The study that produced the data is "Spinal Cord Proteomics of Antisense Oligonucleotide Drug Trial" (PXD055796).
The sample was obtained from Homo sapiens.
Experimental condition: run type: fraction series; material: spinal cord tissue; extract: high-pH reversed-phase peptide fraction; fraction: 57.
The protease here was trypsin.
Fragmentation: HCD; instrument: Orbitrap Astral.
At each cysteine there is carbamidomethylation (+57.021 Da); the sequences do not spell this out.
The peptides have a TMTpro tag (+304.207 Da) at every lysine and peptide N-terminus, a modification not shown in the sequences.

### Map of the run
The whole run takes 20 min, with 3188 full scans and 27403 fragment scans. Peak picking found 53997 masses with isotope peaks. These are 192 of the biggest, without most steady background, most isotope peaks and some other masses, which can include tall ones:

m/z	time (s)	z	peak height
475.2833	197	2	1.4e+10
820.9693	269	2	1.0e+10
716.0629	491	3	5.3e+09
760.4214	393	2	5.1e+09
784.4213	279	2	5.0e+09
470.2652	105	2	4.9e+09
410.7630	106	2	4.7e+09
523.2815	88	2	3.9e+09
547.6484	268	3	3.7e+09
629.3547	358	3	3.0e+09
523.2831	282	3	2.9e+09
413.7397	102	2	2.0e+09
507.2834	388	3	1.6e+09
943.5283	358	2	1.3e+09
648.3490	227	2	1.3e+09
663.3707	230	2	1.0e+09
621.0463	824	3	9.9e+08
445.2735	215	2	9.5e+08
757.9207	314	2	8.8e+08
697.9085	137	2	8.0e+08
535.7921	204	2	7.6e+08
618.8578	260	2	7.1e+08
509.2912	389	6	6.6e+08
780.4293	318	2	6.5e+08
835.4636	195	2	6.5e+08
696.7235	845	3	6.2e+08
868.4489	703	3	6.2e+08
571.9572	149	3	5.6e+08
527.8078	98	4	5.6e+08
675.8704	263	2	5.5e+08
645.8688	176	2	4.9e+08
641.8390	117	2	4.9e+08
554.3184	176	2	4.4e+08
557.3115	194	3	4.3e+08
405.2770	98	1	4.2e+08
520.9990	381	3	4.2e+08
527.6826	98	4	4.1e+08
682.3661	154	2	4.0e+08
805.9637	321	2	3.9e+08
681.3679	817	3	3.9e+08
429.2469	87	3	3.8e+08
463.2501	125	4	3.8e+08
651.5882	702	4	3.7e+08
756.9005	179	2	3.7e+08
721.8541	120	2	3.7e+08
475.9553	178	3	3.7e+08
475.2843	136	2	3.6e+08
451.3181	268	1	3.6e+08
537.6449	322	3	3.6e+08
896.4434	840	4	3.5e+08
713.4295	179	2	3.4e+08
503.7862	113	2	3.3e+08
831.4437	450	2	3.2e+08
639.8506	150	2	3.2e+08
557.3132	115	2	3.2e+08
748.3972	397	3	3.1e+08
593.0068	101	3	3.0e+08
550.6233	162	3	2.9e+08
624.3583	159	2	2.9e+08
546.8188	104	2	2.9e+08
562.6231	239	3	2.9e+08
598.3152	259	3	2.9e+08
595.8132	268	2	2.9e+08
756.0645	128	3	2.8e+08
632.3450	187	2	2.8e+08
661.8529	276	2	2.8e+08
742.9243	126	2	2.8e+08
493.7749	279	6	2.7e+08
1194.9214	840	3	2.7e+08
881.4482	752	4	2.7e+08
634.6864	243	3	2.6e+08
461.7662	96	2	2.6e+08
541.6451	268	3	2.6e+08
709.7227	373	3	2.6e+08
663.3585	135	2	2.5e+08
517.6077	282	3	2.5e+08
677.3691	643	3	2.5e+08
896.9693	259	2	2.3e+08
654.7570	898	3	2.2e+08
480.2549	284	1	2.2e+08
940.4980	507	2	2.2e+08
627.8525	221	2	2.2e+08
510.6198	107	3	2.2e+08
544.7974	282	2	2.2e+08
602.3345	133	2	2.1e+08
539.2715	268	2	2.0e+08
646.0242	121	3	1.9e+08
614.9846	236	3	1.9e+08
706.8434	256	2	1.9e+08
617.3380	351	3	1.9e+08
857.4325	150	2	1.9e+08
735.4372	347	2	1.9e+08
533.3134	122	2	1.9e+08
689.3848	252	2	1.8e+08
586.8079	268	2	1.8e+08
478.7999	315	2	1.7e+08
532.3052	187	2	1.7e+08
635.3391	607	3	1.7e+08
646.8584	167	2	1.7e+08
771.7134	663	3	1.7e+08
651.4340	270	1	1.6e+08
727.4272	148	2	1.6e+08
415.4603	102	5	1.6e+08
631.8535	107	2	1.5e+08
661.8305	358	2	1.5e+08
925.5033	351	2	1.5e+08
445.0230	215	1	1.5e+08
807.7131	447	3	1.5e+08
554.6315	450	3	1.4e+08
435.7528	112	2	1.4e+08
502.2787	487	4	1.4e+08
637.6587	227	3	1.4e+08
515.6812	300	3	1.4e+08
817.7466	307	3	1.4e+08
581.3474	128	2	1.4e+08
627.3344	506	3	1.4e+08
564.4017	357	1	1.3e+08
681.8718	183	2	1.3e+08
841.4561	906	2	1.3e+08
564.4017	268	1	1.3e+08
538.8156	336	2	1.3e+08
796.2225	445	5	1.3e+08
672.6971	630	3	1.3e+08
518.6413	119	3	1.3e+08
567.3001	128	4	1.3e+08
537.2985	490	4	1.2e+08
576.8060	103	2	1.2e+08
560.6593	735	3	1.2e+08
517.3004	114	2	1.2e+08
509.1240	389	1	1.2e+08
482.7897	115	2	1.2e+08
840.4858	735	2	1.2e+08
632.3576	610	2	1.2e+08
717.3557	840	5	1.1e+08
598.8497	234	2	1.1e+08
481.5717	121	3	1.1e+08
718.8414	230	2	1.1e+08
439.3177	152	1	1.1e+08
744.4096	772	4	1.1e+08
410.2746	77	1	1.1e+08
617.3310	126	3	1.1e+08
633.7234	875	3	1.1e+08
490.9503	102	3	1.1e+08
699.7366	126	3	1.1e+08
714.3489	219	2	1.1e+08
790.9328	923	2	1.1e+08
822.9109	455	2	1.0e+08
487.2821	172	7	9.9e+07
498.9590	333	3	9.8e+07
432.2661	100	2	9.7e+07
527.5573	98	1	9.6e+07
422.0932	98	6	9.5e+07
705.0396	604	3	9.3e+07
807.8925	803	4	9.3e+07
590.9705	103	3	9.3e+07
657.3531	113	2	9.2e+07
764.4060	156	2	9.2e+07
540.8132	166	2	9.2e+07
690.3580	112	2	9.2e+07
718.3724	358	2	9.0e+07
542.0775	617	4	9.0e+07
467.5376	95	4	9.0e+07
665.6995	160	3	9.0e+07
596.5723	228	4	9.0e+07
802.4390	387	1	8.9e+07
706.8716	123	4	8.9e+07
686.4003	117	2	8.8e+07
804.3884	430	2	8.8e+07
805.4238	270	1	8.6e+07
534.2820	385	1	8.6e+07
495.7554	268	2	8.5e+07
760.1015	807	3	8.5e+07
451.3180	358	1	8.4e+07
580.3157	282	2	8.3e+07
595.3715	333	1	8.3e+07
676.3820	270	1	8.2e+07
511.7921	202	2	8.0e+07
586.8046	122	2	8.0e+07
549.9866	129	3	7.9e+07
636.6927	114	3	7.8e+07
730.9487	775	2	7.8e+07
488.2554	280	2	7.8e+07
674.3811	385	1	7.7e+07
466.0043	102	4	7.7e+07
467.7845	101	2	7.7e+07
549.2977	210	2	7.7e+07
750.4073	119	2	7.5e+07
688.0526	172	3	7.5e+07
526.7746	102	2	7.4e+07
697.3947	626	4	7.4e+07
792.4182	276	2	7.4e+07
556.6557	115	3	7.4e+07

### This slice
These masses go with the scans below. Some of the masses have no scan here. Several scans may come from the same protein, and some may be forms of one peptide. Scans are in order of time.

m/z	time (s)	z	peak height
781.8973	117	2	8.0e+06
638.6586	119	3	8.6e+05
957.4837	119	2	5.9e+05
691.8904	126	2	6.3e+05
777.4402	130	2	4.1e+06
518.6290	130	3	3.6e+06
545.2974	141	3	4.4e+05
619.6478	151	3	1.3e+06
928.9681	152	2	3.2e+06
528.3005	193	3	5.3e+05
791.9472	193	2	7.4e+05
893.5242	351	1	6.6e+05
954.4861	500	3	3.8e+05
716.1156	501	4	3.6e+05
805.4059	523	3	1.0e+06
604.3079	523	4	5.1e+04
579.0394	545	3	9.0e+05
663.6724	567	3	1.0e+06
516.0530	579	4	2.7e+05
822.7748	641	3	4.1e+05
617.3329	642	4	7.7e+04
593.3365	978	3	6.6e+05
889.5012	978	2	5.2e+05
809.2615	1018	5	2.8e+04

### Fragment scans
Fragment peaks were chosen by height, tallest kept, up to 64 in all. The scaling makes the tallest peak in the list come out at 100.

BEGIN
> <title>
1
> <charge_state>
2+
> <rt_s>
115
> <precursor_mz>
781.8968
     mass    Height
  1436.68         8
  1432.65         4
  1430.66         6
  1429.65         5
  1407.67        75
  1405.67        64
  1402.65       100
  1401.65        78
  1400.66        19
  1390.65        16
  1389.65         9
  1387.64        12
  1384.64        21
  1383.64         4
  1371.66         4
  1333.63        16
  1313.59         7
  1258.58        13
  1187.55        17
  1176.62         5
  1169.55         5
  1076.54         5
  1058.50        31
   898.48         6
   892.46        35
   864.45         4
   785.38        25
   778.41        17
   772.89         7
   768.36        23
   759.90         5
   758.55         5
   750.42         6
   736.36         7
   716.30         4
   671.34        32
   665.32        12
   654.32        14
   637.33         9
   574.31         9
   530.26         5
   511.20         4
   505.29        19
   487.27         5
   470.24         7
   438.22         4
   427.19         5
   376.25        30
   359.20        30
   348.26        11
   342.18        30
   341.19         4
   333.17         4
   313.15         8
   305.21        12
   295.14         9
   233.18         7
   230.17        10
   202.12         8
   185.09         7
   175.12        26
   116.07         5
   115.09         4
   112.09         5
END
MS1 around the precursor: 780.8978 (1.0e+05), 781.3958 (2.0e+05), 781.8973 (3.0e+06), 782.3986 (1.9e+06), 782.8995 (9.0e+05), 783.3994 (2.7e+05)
Best candidate: AECLNPSQPSR
Conf.: near certain
From: Nidogen-1 (NID1, P14543)
Explained peaks: b5 at 892.46 | y6 at 671.34 | y9 at 1058.50 | y3 at 359.20 | y3-NH3 at 342.18 | b1 at 376.25 | y1 at 175.12 | y7 at 785.38 | y7-NH3 at 768.36 | b2 at 505.29 | b4 at 778.41 | y10 at 1187.55 | y6-NH3 at 654.32 | b3 at 665.32 | intact tag at 305.21 | a1 at 348.26 | PSQ-H2O internal at 295.14 | a3 at 637.33 | PSQ internal at 313.15 | y4-NH3 at 470.24 | parent-H2O(2+) at 772.89 | PS internal at 185.09 | y8 at 898.48 | imm R-NH3 at 112.09 | NPSQ internal at 427.19 | b7 at 1076.54 | y4 at 487.27 | y10-H2O at 1169.55 | b10-NH3 at 1371.66 | a5 at 864.45 | y3-H2O at 341.19

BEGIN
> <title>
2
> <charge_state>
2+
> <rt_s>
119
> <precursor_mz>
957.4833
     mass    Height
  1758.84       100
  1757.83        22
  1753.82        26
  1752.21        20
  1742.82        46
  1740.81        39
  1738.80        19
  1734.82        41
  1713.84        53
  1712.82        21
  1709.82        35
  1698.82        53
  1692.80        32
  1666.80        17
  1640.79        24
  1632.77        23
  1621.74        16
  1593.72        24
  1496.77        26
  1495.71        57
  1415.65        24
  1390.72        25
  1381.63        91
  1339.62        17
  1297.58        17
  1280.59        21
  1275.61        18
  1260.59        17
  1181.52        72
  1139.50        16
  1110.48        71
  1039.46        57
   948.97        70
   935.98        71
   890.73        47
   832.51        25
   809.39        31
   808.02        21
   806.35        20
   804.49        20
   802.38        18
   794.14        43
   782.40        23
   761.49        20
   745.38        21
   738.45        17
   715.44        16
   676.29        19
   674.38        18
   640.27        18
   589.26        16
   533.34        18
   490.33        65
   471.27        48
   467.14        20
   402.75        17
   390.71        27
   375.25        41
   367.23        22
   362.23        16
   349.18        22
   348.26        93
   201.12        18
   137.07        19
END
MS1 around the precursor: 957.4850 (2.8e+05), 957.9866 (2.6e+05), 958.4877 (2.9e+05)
Best candidate: AR[Deamidated]TVAATNMNETSSR
Conf.: toss-up
From: Kinesin-like protein KIF1A (KIF1A, Q12756) (or a close relative), if the peptide is right
Explained peaks: a1 at 348.26 | y13 at 1381.63 | y11 at 1181.52 | y10 at 1110.48 | parent-NH3(2+) at 948.97 | y9 at 1039.46 | y3 at 349.18 | y12 at 1280.59 | y7-H2O at 806.35 | b5 at 804.49 | y6-NH3 at 676.29 | b2 at 533.34 | b4-H2O at 715.44

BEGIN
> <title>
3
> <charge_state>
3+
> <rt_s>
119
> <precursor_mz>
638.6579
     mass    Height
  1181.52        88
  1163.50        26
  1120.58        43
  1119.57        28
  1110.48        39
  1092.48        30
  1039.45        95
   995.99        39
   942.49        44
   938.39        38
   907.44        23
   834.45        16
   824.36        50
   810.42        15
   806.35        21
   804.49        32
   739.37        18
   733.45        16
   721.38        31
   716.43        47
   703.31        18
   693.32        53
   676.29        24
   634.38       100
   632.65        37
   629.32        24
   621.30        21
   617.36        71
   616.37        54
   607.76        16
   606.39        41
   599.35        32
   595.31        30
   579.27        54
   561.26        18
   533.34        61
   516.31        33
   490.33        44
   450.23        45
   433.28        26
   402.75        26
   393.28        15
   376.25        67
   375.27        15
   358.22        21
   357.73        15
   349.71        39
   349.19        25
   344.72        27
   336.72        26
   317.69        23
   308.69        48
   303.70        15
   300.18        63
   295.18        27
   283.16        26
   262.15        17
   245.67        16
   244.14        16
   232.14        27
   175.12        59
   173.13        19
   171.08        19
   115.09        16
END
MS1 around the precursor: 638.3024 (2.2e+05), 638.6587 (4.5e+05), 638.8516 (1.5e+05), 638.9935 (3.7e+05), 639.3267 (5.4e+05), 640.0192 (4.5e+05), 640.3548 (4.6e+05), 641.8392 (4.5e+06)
Best candidate: AR[Deamidated]TVAATNMNETSSR
Conf.: very likely
From: Kinesin-like protein KIF1A (KIF1A, Q12756) (or a close relative)
Explained peaks: b3 at 634.38 | y9 at 1039.45 | y11 at 1181.52 | b3-NH3 at 617.36 | b1 at 376.25 | b2 at 533.34 | y1 at 175.12 | b3-H2O at 616.37 | y5 at 579.27 | y6 at 693.32 | y7 at 824.36 | b3-H2O(2+) at 308.69 | b4-NH3 at 716.43 | y4 at 450.23 | a3 at 606.39 | y10 at 1110.48 | y8 at 938.39 | parent-H2O(3+) at 632.65 | b2-NH3 at 516.31 | b5 at 804.49 | y10-H2O at 1092.48 | b5(2+) at 402.75 | y11-H2O at 1163.50 | y3 at 349.19 | y6-NH3 at 676.29 | b3(2+) at 317.69 | b4-H2O(2+) at 358.22 | y7-H2O at 806.35 | y5-H2O at 561.26 | y2 at 262.15 | y2-H2O at 244.14 | b4 at 733.45

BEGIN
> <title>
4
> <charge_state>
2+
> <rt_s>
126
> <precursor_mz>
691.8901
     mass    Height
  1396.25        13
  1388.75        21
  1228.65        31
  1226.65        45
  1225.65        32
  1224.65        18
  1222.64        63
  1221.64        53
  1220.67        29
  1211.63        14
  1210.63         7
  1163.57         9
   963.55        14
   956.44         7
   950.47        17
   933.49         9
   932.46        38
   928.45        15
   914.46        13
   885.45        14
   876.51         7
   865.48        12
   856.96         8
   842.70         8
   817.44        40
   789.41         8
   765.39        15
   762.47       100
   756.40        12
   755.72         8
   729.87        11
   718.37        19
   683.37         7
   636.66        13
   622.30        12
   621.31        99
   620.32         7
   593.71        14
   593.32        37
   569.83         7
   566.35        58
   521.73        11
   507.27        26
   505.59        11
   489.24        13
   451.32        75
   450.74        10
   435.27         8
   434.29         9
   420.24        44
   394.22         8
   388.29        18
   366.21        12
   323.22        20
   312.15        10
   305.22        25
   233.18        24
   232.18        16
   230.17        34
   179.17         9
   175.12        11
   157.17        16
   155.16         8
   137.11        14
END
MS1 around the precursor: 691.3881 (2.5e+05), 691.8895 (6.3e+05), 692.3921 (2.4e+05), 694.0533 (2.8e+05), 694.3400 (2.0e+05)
Best candidate: DSNPVDK
Conf.: near certain
From: Dedicator of cytokinesis protein 7 (DOCK7, Q96N67) (or a close relative)
Explained peaks: y4 at 762.47 | b3 at 621.31 | y1 at 451.32 | y2 at 566.35 | b1 at 420.24 | b5 at 817.44 | b6 at 932.46 | a3 at 593.32 | b2 at 507.27 | b4 at 718.37 | y6 at 963.55 | b6-H2O at 914.46 | PVD internal at 312.15 | y1-NH3 at 434.29 | parent-NH3(2+) at 683.37 | y5 at 876.51

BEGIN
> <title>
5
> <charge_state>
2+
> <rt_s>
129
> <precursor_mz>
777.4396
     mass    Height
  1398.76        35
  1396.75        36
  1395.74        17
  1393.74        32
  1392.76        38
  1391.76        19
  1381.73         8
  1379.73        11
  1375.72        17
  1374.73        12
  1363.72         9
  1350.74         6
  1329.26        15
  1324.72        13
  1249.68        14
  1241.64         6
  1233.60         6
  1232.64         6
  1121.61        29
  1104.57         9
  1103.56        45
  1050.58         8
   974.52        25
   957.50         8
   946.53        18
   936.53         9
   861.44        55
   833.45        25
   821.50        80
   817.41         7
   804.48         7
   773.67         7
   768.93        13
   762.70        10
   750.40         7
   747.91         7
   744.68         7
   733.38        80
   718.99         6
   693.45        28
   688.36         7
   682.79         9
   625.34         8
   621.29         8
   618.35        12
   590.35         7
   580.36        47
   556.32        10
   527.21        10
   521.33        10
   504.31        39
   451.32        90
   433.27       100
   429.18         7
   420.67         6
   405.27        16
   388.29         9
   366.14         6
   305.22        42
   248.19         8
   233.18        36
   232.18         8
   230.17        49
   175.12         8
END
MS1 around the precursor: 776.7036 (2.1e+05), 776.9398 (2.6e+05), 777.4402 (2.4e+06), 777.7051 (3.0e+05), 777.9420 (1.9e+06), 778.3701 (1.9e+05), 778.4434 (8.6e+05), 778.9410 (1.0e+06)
Best candidate: QANDQLEK
Conf.: near certain
From: Rab GTPase-binding effector protein 1 (RABEP1, Q15276)
Explained peaks: b1 at 433.27 | y1 at 451.32 | b4 at 733.38 | y4 at 821.50 | b5 at 861.44 | y2 at 580.36 | b7 at 1103.56 | intact tag at 305.22 | b2 at 504.31 | y7 at 1121.61 | y3 at 693.45 | b6 at 974.52 | a5 at 833.45 | a6 at 946.53 | a1 at 405.27 | parent-NH3(2+) at 768.93 | b3 at 618.35 | y7-NH3 at 1104.57 | y5 at 936.53 | b6-NH3 at 957.50 | y6 at 1050.58 | y4-NH3 at 804.48 | ANDQ internal at 429.18 | a3 at 590.35

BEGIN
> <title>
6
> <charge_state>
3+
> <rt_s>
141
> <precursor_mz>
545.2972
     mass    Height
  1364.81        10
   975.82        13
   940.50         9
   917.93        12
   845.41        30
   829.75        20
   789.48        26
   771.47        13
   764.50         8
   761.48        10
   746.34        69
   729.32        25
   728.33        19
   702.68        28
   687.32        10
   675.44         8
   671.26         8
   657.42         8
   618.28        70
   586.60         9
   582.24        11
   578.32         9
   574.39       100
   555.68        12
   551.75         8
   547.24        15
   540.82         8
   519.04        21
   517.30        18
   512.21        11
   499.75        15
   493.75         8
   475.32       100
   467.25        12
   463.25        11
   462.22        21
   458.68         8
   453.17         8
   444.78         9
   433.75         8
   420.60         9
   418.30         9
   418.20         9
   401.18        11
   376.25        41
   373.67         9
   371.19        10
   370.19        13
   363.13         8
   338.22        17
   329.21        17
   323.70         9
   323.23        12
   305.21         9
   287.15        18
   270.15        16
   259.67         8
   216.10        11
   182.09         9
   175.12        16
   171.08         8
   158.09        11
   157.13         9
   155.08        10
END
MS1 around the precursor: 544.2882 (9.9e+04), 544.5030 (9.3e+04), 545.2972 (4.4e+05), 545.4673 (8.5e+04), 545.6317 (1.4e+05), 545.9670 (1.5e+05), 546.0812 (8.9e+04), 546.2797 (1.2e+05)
Best candidate: AVVTNVQAENER
Conf.: near certain
From: Protein bicaudal D homolog 1 (BICD1, Q96G01)
Explained peaks: b2 at 475.32 | b3 at 574.39 | y5 at 618.28 | y6 at 746.34 | b1 at 376.25 | y7 at 845.41 | b5 at 789.48 | y6-NH3 at 729.32 | y6-H2O at 728.33 | y1 at 175.12 | y4 at 547.24 | b5-H2O at 771.47 | y1-NH3 at 158.09 | TN internal at 216.10 | y3-NH3 at 401.18 | a5 at 761.48 | intact tag at 305.21 | y6(2+) at 373.67 | y3 at 418.20 | b4 at 675.44 | b4-H2O at 657.42

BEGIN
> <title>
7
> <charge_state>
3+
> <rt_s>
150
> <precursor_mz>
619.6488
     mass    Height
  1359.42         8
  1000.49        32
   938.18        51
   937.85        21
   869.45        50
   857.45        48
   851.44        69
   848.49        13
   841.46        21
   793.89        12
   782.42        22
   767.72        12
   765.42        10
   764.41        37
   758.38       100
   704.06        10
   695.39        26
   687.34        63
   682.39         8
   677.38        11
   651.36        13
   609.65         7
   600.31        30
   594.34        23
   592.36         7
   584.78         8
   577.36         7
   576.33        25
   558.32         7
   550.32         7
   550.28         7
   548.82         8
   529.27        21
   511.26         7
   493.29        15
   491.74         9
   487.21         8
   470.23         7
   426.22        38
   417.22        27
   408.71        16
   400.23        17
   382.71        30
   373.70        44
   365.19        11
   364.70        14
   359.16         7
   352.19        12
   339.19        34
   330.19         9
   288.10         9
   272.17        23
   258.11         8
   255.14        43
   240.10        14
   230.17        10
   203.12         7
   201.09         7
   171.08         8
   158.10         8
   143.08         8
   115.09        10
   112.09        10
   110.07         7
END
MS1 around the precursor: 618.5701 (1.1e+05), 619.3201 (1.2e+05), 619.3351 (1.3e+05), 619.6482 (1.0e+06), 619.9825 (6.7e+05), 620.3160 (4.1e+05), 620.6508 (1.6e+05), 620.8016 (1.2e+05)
Best candidate: TSTTSSMVASAEQPR
Conf.: near certain
From: Protein phosphatase inhibitor 2 family member B (PPP1R2B, Q6NXS1) (or a close relative)
Explained peaks: y7 at 758.38 | b6-H2O at 851.44 | y6 at 687.34 | b6 at 869.45 | y8 at 857.45 | y2-NH3 at 255.14 | b5-H2O at 764.41 | b7 at 1000.49 | y5 at 600.31 | b4 at 695.39 | b3-H2O at 576.33 | y2 at 272.17 | b3 at 594.34 | b5 at 782.42 | y4 at 529.27 | y3 at 400.23 | b2 at 493.29 | EQ-H2O internal at 240.10 | b4-H2O at 677.38 | imm R-NH3 at 112.09 | EQ internal at 258.11 | ASAE internal at 359.16 | AE internal at 201.09 | y4-H2O at 511.26

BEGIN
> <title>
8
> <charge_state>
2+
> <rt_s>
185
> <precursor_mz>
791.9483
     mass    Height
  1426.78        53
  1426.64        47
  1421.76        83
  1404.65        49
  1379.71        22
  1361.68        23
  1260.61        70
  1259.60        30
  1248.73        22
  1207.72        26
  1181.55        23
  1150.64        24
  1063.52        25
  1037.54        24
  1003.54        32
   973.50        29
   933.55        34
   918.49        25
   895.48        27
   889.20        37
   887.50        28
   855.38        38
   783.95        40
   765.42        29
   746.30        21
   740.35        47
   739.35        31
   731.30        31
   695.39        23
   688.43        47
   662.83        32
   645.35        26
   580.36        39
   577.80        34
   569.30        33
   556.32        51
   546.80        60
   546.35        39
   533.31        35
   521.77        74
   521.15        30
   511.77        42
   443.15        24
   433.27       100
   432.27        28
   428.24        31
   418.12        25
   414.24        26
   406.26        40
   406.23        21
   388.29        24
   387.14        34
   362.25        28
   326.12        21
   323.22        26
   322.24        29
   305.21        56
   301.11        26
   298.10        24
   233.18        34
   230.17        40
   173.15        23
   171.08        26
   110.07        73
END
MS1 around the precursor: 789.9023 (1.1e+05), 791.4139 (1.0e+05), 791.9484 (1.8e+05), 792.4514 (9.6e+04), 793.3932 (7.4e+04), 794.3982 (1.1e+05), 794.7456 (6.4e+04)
Best candidate: QLAAAEDEK
Conf.: near certain
From: Protein bicaudal D homolog 1 (BICD1, Q96G01) (or a close relative)
Explained peaks: b1 at 433.27 | intact tag at 305.21 | b4 at 688.43 | y2 at 580.36 | b2 at 546.35 | b7 at 1003.54 | y7 at 1037.54 | y8 at 1150.64 | y3 at 695.39

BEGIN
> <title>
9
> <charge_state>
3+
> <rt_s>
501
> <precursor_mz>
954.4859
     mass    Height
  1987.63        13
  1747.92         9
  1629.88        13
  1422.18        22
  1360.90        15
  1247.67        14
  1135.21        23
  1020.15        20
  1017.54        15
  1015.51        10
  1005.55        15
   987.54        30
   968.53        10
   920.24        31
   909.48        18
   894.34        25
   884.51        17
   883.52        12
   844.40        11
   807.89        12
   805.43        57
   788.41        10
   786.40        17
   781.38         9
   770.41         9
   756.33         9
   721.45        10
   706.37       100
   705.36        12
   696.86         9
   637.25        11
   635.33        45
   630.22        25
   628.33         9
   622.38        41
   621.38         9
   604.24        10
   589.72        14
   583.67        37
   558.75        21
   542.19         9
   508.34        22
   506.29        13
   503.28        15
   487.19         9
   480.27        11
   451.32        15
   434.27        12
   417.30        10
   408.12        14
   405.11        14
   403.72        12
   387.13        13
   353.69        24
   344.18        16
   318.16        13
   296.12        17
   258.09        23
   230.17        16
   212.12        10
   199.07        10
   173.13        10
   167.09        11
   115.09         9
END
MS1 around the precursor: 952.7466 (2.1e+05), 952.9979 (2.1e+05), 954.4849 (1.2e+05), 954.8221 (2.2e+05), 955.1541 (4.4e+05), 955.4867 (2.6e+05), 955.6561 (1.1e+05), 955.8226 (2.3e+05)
Best candidate: GGSEAVVTLEPCEGADTYVNGK
Conf.: near certain
From: Kinesin-like protein KIF1A (KIF1A, Q12756)
Explained peaks: b5 at 706.37 | b6 at 805.43 | b4 at 635.33 | y3 at 622.38 | b8-H2O at 987.54 | y2 at 508.34 | y5 at 884.51 | TLE internal at 344.18 | y1 at 451.32 | b8 at 1005.55 | b10 at 1247.67 | b3 at 506.29 | EPC internal at 387.13 | y12(2+) at 807.89 | y6-NH3 at 968.53 | y4 at 721.45

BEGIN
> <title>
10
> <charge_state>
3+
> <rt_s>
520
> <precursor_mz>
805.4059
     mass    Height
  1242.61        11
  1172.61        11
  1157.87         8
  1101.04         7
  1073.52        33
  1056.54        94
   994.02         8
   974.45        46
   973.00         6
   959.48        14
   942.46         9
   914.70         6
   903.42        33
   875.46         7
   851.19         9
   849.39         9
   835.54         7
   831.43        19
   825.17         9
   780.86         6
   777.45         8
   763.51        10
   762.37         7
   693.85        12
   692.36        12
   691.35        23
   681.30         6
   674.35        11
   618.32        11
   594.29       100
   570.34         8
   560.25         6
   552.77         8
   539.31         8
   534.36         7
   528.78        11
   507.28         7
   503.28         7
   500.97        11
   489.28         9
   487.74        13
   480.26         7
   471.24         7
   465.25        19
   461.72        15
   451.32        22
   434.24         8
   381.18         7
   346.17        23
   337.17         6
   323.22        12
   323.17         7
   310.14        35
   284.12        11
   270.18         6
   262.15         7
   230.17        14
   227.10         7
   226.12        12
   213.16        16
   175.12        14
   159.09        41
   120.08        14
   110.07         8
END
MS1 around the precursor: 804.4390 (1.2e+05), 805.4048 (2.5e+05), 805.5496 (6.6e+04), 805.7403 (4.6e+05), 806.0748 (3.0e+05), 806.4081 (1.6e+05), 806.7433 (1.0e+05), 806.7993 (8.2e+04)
Best candidate: CEPPDAVVWPQNVEQVSR
Conf.: near certain
From: Probable D-lactate dehydrogenase, mitochondrial (LDHD, Q86WU2)
Explained peaks: b2 at 594.29 | y9 at 1056.54 | b6 at 974.45 | imm W at 159.09 | PPD internal at 310.14 | b5 at 903.42 | b7 at 1073.52 | b3 at 691.35 | b1 at 465.25 | y7 at 831.43 | y1 at 175.12 | y8 at 959.48 | PQ internal at 226.12 | y10 at 1242.61 | y5 at 618.32 | y9(2+) at 528.78 | b8 at 1172.61 | PDA internal at 284.12 | y4 at 489.28 | y8-NH3 at 942.46 | y8-H2O(2+) at 471.24 | EP internal at 227.10 | y8(2+) at 480.26 | y2 at 262.15 | PPDA internal at 381.18 | AVV internal at 270.18

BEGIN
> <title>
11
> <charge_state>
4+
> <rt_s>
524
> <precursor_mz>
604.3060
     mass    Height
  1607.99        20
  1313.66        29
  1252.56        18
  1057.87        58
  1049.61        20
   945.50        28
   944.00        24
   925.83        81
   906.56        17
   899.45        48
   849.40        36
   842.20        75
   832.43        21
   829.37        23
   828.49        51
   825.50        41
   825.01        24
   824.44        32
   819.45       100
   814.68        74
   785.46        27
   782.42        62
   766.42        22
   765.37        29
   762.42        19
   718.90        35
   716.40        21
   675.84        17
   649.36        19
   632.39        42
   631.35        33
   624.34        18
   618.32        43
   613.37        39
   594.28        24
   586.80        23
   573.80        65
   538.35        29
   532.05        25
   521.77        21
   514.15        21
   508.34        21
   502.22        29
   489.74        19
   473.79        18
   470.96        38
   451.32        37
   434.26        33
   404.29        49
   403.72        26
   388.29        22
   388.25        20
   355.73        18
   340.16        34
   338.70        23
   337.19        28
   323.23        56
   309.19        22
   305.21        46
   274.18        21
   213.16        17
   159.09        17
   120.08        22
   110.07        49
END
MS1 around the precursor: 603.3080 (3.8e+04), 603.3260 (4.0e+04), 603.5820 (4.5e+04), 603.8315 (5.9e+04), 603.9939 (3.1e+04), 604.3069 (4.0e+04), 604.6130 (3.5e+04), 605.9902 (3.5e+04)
Best candidate: CEPPDAVVWPQNVEQVSR
Conf.: toss-up
From: Probable D-lactate dehydrogenase, mitochondrial (LDHD, Q86WU2), if the peptide is right
Explained peaks: y5 at 618.32 | b2 at 594.28 | imm W at 159.09

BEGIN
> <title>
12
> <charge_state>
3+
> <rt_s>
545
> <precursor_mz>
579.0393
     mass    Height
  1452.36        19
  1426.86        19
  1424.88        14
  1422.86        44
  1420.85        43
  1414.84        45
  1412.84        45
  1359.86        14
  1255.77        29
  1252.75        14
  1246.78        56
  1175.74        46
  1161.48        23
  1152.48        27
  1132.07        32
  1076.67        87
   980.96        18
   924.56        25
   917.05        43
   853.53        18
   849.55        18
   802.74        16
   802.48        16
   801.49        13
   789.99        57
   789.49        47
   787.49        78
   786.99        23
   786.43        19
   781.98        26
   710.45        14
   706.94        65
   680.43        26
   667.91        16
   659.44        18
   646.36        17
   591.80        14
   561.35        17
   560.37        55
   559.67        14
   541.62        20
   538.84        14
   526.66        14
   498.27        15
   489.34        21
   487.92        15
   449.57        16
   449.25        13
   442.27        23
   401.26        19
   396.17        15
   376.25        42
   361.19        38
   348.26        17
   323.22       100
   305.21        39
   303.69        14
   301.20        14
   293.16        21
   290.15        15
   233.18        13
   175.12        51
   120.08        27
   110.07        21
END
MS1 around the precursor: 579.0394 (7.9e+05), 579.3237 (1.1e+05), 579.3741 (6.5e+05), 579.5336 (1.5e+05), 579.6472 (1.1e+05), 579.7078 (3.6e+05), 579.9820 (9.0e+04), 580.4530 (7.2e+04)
Best candidate: unknown

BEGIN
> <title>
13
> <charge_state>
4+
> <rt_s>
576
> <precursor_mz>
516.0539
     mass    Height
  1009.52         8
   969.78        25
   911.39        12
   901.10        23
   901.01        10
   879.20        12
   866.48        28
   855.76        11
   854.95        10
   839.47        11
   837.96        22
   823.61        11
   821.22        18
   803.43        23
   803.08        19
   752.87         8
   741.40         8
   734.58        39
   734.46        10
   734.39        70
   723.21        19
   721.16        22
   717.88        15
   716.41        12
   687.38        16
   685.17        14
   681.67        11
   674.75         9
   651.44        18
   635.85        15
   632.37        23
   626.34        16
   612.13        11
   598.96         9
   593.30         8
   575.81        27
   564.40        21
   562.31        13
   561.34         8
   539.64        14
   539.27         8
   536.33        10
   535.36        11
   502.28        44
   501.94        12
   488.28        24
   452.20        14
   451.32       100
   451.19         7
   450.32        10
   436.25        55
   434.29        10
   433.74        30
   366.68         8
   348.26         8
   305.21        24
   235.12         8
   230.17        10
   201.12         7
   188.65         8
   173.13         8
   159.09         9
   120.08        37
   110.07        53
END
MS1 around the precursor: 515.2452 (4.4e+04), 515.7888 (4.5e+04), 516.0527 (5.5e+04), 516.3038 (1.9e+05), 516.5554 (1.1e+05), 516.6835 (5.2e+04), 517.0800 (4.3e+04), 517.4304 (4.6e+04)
Best candidate: MPVPHHFFLSLK
Conf.: near certain
From: Dedicator of cytokinesis protein 3 (DOCK3, Q8IZD9)
Explained peaks: y1 at 451.32 | b1 at 436.25 | imm H at 110.07 | b6(2+) at 502.28 | imm F at 120.08 | b5(2+) at 433.74 | b5 at 866.48 | b7(2+) at 575.81 | intact tag at 305.21 | b3 at 632.37 | y2 at 564.40 | y3 at 651.44 | y1-NH3 at 434.29

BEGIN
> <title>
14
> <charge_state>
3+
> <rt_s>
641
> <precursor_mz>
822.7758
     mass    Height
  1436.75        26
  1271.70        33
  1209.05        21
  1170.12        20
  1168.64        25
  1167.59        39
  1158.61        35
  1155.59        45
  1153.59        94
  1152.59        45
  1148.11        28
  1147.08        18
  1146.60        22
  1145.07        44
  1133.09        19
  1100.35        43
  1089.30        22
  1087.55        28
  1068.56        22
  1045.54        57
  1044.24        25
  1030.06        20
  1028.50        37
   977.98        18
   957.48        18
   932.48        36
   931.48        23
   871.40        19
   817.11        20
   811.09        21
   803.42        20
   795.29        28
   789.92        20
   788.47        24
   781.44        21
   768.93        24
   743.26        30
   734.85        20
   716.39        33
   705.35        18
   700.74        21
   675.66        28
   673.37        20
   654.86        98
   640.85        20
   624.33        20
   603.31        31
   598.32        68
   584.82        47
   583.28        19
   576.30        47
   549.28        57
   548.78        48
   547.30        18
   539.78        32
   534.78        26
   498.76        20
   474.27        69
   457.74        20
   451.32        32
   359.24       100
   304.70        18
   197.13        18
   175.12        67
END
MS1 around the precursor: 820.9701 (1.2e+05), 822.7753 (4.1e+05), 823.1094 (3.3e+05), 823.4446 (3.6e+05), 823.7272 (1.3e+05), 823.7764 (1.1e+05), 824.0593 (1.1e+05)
Best candidate: RFEEETVLLNSQLEDAIR
Conf.: near certain
From: Protein bicaudal D homolog 1 (BICD1, Q96G01)
Explained peaks: y3 at 359.24 | b8(2+) at 654.86 | y4 at 474.27 | b7(2+) at 598.32 | y1 at 175.12 | b6(2+) 13C at 549.28 | b6(2+) at 548.78 | y9-NH3 at 1028.50 | y10 at 1158.61 | y6 at 716.39 | y11 at 1271.70 | b6-H2O(2+) at 539.78 | y5 at 603.31 | y8 at 931.48 | b17(2+) at 1146.60 | b11-NH3(2+) at 803.42 | y8-NH3(2+) at 457.74 | parent-NH3(3+) at 817.11 | b2(2+) at 304.70

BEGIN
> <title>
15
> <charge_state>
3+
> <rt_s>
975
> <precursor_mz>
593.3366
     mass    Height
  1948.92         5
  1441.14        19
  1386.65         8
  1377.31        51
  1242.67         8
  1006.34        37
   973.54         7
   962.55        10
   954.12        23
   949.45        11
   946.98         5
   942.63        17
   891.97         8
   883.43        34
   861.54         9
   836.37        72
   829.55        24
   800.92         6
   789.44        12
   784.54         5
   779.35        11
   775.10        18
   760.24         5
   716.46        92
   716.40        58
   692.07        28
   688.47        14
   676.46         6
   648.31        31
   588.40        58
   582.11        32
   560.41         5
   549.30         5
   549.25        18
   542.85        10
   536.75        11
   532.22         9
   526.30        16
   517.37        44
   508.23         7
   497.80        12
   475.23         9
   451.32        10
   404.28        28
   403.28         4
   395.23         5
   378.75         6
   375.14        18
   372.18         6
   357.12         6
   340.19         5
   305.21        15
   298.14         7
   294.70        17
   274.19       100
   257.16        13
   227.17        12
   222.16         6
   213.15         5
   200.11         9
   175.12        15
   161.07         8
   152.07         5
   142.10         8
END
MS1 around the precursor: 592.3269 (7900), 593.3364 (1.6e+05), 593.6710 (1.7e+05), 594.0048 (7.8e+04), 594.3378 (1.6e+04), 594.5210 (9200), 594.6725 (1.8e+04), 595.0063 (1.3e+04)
Best candidate: VLAQLLGMVCDVR
Conf.: near certain
From: V-type proton ATPase subunit G 2 (ATP6V1G2, O95670)
Explained peaks: y2 at 274.19 | b4 at 716.46 | y7 at 836.37 | b3 at 588.40 | b2 at 517.37 | y5 at 648.31 | b1 at 404.28 | b5 at 829.55 | y4 at 549.25 | b6 at 942.63 | y1 at 175.12 | intact tag at 305.21 | a4 at 688.47 | y2-NH3 at 257.16 | LL internal at 227.17 | y6 at 779.35 | y8 at 949.45 | y4-NH3 at 532.22 | y8(2+) at 475.23 | y3-NH3 at 372.18 | a3 at 560.41

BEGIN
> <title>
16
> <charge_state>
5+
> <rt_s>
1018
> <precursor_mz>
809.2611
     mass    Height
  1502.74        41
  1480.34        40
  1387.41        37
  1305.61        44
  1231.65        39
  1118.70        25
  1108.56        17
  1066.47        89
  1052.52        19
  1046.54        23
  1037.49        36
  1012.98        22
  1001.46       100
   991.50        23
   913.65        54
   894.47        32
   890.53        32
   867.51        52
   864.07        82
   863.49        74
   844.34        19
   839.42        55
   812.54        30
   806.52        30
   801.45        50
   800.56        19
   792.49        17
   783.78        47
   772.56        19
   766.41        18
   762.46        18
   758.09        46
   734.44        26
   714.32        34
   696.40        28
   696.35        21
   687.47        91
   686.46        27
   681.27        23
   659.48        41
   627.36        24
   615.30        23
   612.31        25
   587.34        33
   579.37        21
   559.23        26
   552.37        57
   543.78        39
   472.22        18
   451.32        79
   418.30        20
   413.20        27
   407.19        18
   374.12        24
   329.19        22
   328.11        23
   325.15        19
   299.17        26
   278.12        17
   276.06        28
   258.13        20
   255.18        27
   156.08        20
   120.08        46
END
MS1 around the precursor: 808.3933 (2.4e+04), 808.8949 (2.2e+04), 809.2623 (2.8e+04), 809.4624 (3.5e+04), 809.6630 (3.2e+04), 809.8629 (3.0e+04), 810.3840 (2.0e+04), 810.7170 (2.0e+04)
Best candidate: IVGLIIPANCVSPLVNLLSTSDQSQQLAVQQK
Conf.: very likely
From: Protein strawberry notch homolog 1 (SBNO1, A3KN83)
Explained peaks: b4 at 687.47 | y1 at 451.32 | b6 at 913.65 | y4 at 806.52 | y7 at 1118.70 | y2 at 579.37 | b1 at 418.30 | a5 at 772.56 | b5 at 800.56

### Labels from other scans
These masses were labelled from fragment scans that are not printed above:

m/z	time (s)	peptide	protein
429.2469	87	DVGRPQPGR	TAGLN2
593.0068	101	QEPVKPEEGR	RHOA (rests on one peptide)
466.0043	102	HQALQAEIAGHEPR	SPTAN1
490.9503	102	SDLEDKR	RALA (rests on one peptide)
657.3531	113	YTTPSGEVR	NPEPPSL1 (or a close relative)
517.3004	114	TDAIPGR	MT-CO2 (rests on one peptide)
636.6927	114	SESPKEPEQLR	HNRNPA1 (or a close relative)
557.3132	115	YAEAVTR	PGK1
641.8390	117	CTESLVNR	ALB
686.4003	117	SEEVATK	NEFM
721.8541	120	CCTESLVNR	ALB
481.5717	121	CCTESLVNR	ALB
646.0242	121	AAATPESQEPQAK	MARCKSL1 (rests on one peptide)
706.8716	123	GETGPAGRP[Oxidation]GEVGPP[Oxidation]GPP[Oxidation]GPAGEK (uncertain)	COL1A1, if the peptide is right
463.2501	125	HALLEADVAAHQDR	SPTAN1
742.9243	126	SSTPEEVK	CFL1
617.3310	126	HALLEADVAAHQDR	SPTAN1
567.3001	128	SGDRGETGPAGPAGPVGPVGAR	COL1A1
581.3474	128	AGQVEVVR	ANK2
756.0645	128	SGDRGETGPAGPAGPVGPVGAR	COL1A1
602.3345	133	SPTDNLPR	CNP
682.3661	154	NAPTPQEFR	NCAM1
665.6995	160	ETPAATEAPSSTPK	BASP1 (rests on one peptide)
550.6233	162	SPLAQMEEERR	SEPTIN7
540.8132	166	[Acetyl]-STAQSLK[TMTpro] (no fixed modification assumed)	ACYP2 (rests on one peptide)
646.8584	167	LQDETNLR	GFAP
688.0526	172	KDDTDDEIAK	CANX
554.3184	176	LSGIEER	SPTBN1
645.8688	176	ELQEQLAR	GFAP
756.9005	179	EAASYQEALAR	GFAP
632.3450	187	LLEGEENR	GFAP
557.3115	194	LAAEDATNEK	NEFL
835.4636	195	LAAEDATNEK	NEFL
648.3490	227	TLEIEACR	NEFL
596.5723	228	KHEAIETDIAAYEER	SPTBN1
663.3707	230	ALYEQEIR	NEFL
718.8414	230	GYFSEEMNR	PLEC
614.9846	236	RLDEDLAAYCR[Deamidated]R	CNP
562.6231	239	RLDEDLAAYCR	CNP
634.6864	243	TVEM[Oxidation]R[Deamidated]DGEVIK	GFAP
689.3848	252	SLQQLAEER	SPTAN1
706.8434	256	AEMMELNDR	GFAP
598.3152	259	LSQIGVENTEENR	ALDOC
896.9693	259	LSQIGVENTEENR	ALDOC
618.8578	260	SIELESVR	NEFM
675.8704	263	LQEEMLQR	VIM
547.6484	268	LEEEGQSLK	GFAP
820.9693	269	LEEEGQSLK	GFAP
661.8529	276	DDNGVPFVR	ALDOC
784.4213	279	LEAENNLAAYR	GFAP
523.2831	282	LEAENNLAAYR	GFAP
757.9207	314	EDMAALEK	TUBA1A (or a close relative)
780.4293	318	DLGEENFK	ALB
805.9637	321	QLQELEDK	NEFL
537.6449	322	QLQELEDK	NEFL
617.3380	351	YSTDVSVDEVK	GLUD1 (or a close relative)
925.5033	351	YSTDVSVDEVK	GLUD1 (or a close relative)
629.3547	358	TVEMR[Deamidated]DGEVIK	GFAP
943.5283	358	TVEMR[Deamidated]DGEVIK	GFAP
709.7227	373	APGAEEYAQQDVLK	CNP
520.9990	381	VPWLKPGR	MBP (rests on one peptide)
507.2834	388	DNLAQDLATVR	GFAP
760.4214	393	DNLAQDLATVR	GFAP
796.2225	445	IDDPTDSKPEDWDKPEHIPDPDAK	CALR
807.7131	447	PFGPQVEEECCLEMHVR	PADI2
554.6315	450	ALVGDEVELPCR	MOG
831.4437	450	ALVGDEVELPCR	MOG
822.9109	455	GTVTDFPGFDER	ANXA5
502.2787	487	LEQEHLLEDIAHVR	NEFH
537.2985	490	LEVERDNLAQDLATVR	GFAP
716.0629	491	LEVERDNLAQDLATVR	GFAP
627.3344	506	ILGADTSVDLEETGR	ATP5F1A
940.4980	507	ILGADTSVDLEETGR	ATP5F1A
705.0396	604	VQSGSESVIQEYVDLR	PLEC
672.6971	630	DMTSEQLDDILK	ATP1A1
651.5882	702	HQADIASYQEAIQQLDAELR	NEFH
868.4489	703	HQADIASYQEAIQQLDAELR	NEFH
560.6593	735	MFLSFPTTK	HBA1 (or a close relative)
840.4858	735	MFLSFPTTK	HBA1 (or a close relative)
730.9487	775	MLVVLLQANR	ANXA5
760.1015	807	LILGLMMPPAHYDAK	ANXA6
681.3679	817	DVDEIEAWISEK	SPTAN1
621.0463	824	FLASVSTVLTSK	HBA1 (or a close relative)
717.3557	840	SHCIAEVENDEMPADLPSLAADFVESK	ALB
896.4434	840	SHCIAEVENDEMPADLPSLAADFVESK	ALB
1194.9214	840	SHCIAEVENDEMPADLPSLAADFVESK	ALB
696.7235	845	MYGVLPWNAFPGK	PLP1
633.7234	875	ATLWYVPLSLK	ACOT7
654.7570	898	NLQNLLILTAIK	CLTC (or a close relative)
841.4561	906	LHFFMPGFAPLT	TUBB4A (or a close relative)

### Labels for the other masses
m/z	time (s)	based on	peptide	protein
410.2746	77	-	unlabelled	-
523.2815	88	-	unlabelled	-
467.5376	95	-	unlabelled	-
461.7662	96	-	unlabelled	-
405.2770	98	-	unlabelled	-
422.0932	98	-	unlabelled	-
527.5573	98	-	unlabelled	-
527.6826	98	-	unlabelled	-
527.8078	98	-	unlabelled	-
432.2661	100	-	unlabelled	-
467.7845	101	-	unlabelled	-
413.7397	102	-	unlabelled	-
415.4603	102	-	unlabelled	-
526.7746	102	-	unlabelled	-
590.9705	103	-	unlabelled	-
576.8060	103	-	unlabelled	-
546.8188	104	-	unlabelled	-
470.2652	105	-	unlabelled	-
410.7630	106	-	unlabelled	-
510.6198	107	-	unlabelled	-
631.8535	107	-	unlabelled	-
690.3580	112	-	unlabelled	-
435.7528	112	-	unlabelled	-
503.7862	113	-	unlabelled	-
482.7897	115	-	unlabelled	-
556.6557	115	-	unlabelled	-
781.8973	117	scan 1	AECLNPSQPSR	NID1
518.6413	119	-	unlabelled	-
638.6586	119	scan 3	AR[Deamidated]TVAATNMNETSSR	KIF1A (or a close relative)
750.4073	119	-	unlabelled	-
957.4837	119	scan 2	AR[Deamidated]TVAATNMNETSSR (only a guess)	KIF1A (or a close relative), if the peptide is right
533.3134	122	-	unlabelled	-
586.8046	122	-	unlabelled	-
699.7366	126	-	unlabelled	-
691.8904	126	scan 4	DSNPVDK	DOCK7 (or a close relative)
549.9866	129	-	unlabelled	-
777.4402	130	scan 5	QANDQLEK	RABEP1
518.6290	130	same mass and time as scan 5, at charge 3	QANDQLEK	RABEP1
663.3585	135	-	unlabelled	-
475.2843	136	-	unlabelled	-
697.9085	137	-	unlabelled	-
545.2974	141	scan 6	AVVTNVQAENER	BICD1
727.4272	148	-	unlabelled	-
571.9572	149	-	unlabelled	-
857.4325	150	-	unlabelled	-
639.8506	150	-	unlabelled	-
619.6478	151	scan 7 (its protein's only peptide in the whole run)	TSTTSSMVASAEQPR	PPP1R2B (or a close relative) (rests on one peptide)
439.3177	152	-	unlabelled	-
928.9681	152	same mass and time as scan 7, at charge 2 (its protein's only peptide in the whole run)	TSTTSSMVASAEQPR	PPP1R2B (or a close relative) (rests on one peptide)
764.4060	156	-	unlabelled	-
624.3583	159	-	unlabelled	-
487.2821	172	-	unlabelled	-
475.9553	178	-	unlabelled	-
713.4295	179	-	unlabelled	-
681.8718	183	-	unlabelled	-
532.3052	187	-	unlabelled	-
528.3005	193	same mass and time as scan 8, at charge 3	QLAAAEDEK	BICD1 (or a close relative)
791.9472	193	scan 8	QLAAAEDEK	BICD1 (or a close relative)
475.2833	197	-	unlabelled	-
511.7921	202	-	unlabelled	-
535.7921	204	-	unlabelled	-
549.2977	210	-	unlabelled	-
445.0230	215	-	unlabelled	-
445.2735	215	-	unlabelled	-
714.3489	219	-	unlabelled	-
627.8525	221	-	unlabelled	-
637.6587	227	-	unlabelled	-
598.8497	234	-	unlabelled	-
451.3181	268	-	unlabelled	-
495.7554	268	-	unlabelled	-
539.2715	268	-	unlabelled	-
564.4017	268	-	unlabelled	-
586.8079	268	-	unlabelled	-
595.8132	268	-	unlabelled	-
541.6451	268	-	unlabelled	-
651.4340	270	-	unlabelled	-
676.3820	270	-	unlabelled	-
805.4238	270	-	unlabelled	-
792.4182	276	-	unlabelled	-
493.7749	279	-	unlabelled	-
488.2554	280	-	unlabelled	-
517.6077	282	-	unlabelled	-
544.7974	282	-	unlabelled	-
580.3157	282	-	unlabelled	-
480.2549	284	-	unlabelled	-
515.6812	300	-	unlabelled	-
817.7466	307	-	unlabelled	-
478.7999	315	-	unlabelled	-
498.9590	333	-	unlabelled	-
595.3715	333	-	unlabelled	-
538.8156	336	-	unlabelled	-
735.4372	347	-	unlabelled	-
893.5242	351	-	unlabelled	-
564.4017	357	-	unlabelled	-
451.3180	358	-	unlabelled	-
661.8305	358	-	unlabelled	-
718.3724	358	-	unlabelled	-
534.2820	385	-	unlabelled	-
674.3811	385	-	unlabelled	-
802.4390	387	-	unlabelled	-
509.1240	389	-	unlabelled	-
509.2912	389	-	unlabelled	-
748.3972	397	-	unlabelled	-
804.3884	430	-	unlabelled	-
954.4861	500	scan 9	GGSEAVVTLEPCEGADTYVNGK	KIF1A
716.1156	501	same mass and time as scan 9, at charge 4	GGSEAVVTLEPCEGADTYVNGK	KIF1A
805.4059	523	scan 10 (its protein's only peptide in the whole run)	CEPPDAVVWPQNVEQVSR	LDHD (rests on one peptide)
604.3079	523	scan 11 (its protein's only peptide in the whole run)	CEPPDAVVWPQNVEQVSR (uncertain)	LDHD, if the peptide is right (rests on one peptide)
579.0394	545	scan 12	unlabelled	-
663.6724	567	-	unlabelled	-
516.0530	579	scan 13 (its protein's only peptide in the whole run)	MPVPHHFFLSLK	DOCK3 (rests on one peptide)
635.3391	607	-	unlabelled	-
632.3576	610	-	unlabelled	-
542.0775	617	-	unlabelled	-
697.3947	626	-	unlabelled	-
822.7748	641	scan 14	RFEEETVLLNSQLEDAIR	BICD1
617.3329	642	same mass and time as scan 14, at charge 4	RFEEETVLLNSQLEDAIR	BICD1
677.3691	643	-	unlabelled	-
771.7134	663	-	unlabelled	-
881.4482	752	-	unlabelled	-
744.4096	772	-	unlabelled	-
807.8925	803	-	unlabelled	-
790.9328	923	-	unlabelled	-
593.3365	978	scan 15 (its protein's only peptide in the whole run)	VLAQLLGMVCDVR	ATP6V1G2 (rests on one peptide)
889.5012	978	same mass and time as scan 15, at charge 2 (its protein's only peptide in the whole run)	VLAQLLGMVCDVR	ATP6V1G2 (rests on one peptide)
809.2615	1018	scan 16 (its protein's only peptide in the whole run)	IVGLIIPANCVSPLVNLLSTSDQSQQLAVQQK	SBNO1 (rests on one peptide)

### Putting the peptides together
- Scans 3 and 9: 2 peptides of Kinesin-like protein KIF1A (KIF1A, Q12756). These scans cover residues 202-216 and 549-570 of its 1690 residues. 1 of the peptides could also come from a close relative. Scan 2 may belong here too.
- Scans 6, 8 and 14: 3 peptides of Protein bicaudal D homolog 1 (BICD1, Q96G01). These scans cover residues 121-132, 205-222 and 765-773 of its 975 residues. 1 of the peptides could also come from a close relative.